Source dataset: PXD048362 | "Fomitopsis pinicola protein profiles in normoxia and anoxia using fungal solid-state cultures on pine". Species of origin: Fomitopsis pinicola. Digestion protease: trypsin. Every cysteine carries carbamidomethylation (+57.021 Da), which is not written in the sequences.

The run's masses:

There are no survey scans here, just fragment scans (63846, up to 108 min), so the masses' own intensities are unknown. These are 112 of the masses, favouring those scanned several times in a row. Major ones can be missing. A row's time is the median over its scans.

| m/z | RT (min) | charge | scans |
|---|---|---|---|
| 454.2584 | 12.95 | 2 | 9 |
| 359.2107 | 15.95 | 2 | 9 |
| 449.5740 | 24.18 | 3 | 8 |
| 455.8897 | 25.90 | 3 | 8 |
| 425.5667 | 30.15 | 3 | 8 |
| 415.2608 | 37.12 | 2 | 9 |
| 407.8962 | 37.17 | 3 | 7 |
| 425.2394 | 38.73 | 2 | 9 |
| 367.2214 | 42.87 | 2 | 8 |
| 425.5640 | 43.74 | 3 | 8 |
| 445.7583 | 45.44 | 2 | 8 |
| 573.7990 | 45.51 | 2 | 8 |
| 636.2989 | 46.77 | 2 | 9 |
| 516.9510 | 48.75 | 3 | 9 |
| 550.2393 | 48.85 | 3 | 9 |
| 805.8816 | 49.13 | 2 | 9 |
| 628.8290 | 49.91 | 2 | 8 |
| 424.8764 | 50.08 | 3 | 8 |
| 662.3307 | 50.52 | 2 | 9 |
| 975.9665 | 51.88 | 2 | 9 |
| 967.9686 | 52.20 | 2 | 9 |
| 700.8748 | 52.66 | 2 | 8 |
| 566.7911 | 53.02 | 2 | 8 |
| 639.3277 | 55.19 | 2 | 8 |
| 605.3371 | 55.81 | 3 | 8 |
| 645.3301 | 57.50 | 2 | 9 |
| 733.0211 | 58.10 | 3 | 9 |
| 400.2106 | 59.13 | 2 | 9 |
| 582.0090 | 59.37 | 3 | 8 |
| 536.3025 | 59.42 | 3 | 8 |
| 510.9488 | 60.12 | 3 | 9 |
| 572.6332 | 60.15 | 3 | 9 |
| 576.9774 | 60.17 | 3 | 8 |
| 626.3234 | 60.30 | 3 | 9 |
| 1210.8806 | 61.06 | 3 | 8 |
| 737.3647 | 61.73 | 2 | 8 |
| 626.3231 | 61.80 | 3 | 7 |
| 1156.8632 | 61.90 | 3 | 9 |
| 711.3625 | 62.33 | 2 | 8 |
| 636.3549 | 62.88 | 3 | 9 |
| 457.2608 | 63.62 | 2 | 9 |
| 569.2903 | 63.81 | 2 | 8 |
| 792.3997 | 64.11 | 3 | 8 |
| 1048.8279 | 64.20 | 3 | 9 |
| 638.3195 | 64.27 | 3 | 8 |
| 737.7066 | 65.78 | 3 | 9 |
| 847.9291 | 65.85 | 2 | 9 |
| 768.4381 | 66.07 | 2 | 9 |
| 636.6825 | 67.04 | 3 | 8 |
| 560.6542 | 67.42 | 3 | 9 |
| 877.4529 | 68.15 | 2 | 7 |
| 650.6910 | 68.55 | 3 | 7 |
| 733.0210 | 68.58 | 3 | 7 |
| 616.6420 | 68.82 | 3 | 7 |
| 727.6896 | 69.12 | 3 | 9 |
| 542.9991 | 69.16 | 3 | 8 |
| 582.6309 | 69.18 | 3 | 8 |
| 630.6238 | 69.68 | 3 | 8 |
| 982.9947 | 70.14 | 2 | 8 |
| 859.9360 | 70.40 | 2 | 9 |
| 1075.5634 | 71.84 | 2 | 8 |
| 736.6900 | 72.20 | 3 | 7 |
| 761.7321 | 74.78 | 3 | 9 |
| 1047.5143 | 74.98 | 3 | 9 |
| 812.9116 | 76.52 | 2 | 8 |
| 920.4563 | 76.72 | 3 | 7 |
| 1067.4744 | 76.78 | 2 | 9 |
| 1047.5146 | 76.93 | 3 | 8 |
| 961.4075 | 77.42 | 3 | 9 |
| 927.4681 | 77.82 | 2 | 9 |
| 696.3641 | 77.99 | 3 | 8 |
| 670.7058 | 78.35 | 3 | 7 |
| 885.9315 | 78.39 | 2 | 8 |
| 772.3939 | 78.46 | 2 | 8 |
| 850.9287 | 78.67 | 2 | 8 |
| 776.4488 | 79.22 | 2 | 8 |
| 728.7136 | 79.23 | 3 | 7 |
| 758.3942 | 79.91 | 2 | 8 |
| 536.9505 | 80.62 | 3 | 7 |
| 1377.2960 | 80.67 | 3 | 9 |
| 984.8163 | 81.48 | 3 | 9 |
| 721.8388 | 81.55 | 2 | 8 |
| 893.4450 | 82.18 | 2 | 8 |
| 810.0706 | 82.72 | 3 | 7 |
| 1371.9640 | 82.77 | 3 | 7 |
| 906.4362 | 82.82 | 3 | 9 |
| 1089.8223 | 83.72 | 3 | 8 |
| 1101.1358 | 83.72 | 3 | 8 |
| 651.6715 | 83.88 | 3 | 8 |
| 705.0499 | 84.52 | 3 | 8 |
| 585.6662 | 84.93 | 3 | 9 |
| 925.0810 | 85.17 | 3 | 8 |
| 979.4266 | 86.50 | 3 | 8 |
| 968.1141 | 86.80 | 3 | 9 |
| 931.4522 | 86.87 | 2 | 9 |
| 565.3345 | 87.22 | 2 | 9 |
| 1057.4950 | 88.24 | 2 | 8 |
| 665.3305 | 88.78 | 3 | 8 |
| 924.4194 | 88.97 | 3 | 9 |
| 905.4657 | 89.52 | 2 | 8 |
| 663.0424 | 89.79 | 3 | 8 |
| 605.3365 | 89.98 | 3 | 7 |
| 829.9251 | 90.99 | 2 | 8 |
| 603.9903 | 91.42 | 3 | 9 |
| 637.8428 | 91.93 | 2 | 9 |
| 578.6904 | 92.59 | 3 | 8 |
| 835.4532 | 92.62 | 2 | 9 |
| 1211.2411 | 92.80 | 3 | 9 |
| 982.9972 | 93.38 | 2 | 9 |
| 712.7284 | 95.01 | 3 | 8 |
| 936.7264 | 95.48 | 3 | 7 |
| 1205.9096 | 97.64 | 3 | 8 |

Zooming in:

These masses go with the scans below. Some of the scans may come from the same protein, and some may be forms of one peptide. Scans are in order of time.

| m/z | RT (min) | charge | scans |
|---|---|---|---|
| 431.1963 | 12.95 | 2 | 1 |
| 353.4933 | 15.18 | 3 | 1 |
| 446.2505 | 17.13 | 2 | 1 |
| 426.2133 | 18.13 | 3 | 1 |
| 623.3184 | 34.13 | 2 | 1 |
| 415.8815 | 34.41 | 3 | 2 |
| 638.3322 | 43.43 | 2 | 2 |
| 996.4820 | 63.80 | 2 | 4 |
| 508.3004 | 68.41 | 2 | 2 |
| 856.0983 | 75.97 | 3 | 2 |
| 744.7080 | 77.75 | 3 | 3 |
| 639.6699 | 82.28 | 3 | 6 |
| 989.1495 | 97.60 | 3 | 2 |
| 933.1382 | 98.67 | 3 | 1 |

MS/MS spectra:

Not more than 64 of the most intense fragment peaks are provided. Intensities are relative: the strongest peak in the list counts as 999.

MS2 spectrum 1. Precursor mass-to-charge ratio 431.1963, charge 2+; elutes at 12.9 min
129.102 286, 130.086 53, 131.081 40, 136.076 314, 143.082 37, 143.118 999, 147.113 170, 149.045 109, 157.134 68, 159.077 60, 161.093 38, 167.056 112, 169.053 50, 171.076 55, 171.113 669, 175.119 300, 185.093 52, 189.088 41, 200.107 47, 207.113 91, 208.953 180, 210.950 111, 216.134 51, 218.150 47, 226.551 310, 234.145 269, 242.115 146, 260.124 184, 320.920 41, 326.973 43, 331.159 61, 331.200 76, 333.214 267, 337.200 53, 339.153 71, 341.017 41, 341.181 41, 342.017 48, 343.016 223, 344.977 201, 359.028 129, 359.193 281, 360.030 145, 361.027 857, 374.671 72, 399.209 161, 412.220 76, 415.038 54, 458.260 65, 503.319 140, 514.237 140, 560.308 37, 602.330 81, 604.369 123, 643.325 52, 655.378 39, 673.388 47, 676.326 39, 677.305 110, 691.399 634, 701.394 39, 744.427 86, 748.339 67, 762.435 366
Match: [Acetyl]-AAYDHSR - 0.90
Marked peaks: 136.076 is imm. Y, 175.119 is y1, 185.093 is b2, 339.153 is y5^2, 374.671 is y6^2, 399.209 is y3, 514.237 is y4, 677.305 is y5, 748.339 is y6

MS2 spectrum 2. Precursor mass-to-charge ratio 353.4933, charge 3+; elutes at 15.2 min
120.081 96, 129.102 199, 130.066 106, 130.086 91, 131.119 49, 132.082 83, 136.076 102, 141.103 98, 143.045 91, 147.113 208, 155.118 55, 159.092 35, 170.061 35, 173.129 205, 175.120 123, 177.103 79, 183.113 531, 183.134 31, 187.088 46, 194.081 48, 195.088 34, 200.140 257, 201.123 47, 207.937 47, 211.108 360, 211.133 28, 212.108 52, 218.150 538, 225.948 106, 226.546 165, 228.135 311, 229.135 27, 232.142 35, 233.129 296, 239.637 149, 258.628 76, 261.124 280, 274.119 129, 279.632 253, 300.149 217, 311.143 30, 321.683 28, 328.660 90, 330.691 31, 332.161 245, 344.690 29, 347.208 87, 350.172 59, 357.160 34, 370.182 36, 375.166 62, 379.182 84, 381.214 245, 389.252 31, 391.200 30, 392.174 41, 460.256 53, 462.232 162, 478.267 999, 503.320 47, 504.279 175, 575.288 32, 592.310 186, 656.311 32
Match: DWTGHDTAR - 0.90
Marked peaks: 159.092 is imm. W, 175.120 is y1, 274.119 is a2, 300.149 is y5^2, 328.660 is y6^2, 347.208 is y3, 370.182 is y7-18^2, 375.166 is a3, 379.182 is y7^2, 462.232 is y4, 656.311 is y6

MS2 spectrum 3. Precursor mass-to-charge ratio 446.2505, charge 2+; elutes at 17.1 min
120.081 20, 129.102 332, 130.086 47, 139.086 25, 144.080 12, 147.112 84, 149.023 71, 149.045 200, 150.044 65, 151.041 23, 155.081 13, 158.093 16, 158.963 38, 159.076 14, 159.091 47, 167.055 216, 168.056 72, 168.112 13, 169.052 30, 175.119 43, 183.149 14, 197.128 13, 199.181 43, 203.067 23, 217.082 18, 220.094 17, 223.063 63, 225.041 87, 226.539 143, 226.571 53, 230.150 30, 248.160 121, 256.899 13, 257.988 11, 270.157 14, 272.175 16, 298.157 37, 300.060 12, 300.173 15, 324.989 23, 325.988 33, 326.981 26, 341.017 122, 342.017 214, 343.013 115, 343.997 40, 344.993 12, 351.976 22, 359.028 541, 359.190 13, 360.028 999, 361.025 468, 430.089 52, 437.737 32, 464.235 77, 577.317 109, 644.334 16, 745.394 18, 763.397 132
Match: KWLSETK - 0.90
Marked peaks: 129.102 is y1-18, 130.086 is y1-17, 147.112 is y1, 159.091 is imm. W, 230.150 is y2-18, 248.160 is y2, 298.157 is b2-17, 359.190 is y3-18, 437.737 is p-17^2, 464.235 is y4, 577.317 is y5, 644.334 is b5, 745.394 is b6, 763.397 is y6

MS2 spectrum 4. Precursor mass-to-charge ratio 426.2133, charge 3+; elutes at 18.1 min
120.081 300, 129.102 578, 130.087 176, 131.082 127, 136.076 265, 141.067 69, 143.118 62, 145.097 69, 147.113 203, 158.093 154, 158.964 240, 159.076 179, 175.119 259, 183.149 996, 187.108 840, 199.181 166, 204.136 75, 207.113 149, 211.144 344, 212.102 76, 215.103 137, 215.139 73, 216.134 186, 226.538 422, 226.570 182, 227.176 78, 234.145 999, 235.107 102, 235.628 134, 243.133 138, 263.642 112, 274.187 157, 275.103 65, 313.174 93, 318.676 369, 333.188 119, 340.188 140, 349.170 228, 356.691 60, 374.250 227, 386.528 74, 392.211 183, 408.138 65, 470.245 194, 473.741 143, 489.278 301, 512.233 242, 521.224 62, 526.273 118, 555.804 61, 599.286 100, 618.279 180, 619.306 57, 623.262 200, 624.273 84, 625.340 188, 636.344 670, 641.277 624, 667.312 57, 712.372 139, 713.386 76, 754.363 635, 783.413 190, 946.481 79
Match: TGTAYALEHGTR - 0.99
Marked peaks: 131.082 is a2, 136.076 is imm. Y, 141.067 is b2-18, 158.093 is y1-17, 159.076 is b2, 175.119 is y1, 235.628 is y4^2, 333.188 is y3, 356.691 is y6^2, 392.211 is y7^2, 470.245 is y4, 473.741 is y8^2, 599.286 is y5, 712.372 is y6, 783.413 is y7, 946.481 is y8

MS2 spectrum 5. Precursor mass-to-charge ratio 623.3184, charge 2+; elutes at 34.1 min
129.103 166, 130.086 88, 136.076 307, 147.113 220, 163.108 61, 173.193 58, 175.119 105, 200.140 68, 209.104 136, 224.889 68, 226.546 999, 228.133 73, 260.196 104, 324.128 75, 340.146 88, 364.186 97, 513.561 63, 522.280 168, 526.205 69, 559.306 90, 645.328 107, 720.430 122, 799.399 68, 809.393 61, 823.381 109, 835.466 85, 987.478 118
Match: MAHADPSLYIK - 0.99
Marked peaks: 129.103 is y1-18, 130.086 is y1-17, 136.076 is imm. Y, 147.113 is y1, 260.196 is y2, 324.128 is HAD internal, 340.146 is b3, 364.186 is SLY internal, 522.280 is y9^2, 526.205 is b5, 720.430 is y6, 823.381 is b8, 835.466 is y7

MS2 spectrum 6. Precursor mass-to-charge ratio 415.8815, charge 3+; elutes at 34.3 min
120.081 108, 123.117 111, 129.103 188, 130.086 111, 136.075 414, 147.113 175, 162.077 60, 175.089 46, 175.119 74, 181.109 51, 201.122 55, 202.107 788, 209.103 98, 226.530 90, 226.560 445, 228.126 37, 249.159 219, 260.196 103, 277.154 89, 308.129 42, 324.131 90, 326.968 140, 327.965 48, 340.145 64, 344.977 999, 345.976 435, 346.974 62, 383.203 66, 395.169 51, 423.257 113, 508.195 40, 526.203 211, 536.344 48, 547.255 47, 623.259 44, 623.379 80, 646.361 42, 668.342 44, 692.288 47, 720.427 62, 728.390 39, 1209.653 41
Same neutral mass as scan 5, in a different charge state and at about the same time. The peaks in common include scan 5's b3, b5, y1, y2 and y6.
Match: MAHADPSLYIK - 0.99
Marked peaks: 129.103 is y1-18, 130.086 is y1-17, 136.075 is imm. Y, 147.113 is y1, 175.089 is a2, 260.196 is y2, 324.131 is HAD internal, 340.145 is b3, 395.169 is AHAD internal, 423.257 is y3, 508.195 is b5-18, 526.203 is b5, 536.344 is y4, 623.259 is b6, 623.379 is y5, 692.288 is b7-18, 720.427 is y6

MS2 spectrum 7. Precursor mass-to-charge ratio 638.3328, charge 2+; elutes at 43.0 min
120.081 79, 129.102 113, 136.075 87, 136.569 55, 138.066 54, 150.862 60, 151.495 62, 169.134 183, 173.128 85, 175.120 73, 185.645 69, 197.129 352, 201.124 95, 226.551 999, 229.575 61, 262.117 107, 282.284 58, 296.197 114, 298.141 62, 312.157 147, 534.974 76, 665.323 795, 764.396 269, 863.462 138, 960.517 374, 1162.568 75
Match: LTPEAVEPYTR - 0.75
Marked peaks: 136.075 is imm. Y, 175.120 is y1, 197.129 is b2-18, 298.141 is PEA internal, 665.323 is y5, 764.396 is y6, 1162.568 is y10

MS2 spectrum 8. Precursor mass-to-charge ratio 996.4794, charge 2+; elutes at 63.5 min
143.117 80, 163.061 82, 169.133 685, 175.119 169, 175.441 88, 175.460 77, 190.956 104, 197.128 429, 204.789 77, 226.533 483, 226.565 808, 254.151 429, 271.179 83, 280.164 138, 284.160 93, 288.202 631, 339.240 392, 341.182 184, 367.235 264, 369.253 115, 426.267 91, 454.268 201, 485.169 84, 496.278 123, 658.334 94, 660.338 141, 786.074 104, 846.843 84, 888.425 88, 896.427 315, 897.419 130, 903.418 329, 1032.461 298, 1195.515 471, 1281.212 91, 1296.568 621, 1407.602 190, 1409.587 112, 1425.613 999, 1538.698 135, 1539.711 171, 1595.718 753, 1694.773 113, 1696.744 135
Match: LSPVGIETYENEQEDLR - 0.99
Marked peaks: 169.133 is PV-28 internal, 175.119 is y1, 197.128 is PV internal, 254.151 is PVG internal, 271.179 is y2-17, 280.164 is b3-18, 284.160 is SPV internal, 288.202 is y2, 341.182 is SPVG internal, 367.235 is PVGI internal, 454.268 is b5, 496.278 is PVGIE internal, 660.338 is y5, 896.427 is y15^2, 903.418 is y7, 1032.461 is y8, 1195.515 is y9, 1296.568 is y10, 1407.602 is y11-18, 1425.613 is y11, 1538.698 is y12, 1539.711 is y12 isotope, 1595.718 is y13, 1694.773 is y14

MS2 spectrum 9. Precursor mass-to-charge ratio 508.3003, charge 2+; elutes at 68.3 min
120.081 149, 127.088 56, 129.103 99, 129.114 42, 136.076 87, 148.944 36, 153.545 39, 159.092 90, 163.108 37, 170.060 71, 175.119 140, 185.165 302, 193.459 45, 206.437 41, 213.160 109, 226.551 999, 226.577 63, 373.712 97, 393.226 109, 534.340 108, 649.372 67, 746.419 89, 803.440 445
Match: unknown

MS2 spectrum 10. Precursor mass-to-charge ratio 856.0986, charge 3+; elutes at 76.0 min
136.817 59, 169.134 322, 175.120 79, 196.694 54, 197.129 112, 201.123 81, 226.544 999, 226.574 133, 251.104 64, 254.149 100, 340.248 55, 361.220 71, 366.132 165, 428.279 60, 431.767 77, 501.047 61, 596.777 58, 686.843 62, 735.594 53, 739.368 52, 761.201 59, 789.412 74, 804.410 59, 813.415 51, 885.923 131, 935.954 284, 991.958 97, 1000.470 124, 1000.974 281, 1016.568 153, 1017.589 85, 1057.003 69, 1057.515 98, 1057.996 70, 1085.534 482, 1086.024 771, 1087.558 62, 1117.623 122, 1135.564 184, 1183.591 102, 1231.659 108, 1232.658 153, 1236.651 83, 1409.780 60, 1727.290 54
Match: LSPVGIETYENEQEDLRFGLTR - 0.90
Marked peaks: 175.120 is y1, 201.123 is b2, 254.149 is PVG internal, 431.767 is y7^2, 739.368 is y12^2, 935.954 is y15^2, 991.958 is y16-17^2, 1000.470 is y16^2, 1000.974 is y16^2 isotope, 1057.003 is y17^2, 1085.534 is y18^2, 1183.591 is y20^2
Another precursor seems to contribute: SYDINTGSDIGLLSVR (2+), giving 251.104 is b2, 361.220 is y3, 366.132 is b3, 1117.623 is y11, 1231.659 is y12

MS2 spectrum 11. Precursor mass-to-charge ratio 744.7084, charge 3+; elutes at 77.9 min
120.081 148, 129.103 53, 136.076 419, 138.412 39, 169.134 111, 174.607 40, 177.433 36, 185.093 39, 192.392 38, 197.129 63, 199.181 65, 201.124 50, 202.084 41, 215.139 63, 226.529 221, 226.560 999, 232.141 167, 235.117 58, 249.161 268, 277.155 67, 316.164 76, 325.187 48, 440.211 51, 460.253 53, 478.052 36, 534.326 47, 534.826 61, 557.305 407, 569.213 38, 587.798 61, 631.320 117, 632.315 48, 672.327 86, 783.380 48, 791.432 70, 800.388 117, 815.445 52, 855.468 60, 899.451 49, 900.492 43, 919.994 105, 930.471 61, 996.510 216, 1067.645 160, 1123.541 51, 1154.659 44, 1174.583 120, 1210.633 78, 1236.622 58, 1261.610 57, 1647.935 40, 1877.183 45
Match: YLNSFPHYTLPVQDPLDGR - 0.99
Marked peaks: 120.081 is imm. F, 136.076 is imm. Y, 232.141 is y2, 249.161 is a2, 277.155 is b2, 325.187 is PVQ internal, 460.253 is y4, 557.305 is y5, 672.327 is y6, 800.388 is y7, 899.451 is y8, 996.510 is y9, 1123.541 is b9, 1210.633 is y11, 1236.622 is b10

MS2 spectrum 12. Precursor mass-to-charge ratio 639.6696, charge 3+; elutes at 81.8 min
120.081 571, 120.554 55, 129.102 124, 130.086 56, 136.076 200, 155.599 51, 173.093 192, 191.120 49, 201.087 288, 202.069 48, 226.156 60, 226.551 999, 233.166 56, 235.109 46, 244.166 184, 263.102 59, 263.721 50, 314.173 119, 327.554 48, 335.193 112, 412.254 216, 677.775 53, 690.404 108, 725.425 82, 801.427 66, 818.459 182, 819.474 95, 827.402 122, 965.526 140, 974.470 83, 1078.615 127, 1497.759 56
Match: KPFGYAYFAFDVVPAPK - 0.90
Marked peaks: 120.081 is imm. F, 129.102 is y1-18, 130.086 is y1-17, 136.076 is imm. Y, 226.156 is b2, 244.166 is y2, 412.254 is y4, 725.425 is y7, 827.402 is b7, 974.470 is b8
Another precursor seems to contribute: AELFQELLSTK (2+), giving 201.087 is b2, 314.173 is b3, 335.193 is y3, 690.404 is y6, 818.459 is y7, 965.526 is y8, 1078.615 is y9

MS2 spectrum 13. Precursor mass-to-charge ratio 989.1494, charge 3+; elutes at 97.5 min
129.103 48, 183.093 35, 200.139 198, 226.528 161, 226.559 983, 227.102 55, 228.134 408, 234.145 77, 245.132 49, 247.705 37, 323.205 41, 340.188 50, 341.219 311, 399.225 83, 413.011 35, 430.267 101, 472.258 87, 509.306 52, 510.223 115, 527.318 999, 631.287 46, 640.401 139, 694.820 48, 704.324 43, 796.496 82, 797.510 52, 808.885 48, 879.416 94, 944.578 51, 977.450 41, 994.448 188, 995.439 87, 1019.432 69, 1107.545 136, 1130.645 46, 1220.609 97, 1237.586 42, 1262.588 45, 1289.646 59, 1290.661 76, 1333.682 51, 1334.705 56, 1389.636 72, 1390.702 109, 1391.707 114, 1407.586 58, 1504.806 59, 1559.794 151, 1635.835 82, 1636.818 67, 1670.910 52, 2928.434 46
Match: QHTEGGHFAALEQPELLLDDVEDFVR - 0.60
Marked peaks: 510.223 is b10-17^2, 631.287 is b12-17^2, 694.820 is b13-18^2, 879.416 is y7, 994.448 is y8, 1019.432 is b10-17, 1107.545 is y9, 1220.609 is y10, 1333.682 is y11, 1389.636 is b13-17, 1559.794 is y13
Another precursor seems to contribute: NIIMLTCDAFGVLPPVSK (2+), giving 228.134 is b2, 234.145 is y2, 341.219 is b3, 430.267 is y4, 472.258 is b4, 527.318 is y5, 640.401 is y6, 1289.646 is y12, 1390.702 is y13

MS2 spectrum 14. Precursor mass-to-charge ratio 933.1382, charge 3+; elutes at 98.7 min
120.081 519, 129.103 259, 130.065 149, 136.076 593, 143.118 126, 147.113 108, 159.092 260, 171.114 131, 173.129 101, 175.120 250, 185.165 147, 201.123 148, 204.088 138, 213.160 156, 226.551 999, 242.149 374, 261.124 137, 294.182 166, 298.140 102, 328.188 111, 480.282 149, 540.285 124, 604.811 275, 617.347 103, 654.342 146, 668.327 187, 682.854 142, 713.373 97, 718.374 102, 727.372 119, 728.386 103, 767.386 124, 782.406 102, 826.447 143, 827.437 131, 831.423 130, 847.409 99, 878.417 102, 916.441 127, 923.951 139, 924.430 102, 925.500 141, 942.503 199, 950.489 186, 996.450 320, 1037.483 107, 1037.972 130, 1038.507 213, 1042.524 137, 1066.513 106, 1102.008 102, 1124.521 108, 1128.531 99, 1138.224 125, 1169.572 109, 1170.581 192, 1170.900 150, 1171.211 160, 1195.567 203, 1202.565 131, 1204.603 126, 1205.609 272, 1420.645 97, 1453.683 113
Match: VLNQLMVDLGLSGYVAQGGDVGSFMAR - 0.90
Marked peaks: 120.081 is imm. F, 136.076 is imm. Y, 175.120 is y1, 185.165 is a2, 213.160 is b2, 328.188 is VDL internal, 668.327 is y6, 767.386 is y7, 996.450 is y10, 1124.521 is y11, 1195.567 is y12

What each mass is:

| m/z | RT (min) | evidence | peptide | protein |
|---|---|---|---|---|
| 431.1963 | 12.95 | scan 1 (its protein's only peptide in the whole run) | [Acetyl]-AAYDHSR | Uncharacterized protein (A0A165LJ10) (rests on one peptide) |
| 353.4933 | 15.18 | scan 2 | DWTGHDTAR | Epoxide hydrolase N-terminal domain-containing protein (S8FI21) |
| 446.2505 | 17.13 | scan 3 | KWLSETK | Epoxide hydrolase N-terminal domain-containing protein (S8FI21) |
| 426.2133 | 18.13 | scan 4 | TGTAYALEHGTR | Epoxide hydrolase N-terminal domain-containing protein (S8FI21) |
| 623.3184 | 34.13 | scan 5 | MAHADPSLYIK | Epoxide hydrolase N-terminal domain-containing protein (S8FI21) |
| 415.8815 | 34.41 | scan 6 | MAHADPSLYIK | Epoxide hydrolase N-terminal domain-containing protein (S8FI21) |
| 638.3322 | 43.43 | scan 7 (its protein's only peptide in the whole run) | LTPEAVEPYTR (uncertain) | NADH:flavin oxidoreductase/NADH oxidase N-terminal domain-containing protein (S8EBY9), if the peptide is right (rests on one peptide) |
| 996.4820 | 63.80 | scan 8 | LSPVGIETYENEQEDLR | Epoxide hydrolase N-terminal domain-containing protein (S8FI21) |
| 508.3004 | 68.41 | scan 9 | unlabelled | - |
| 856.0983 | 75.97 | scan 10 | LSPVGIETYENEQEDLRFGLTR | Epoxide hydrolase N-terminal domain-containing protein (S8FI21) |
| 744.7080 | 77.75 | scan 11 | YLNSFPHYTLPVQDPLDGR | Epoxide hydrolase N-terminal domain-containing protein (S8FI21) |
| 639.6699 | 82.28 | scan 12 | KPFGYAYFAFDVVPAPK | Epoxide hydrolase N-terminal domain-containing protein (S8FI21) |
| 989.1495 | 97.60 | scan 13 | QHTEGGHFAALEQPELLLDDVEDFVR (uncertain) | Epoxide hydrolase N-terminal domain-containing protein (S8FI21), if the peptide is right |
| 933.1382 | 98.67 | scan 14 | VLNQLMVDLGLSGYVAQGGDVGSFMAR | Epoxide hydrolase N-terminal domain-containing protein (S8FI21) |

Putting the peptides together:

- Scans 2, 3, 4, 5, 6, 8, 10, 11, 12 and 14: 9 peptides of Epoxide hydrolase N-terminal domain-containing protein (FOMPIDRAFT_1030016, S8FI21, Fomitopsis schrenkii). These scans cover residues 37-65, 80-98, 170-205, 253-264 and 331-358 of its 401 residues. Scan 13 may belong here too.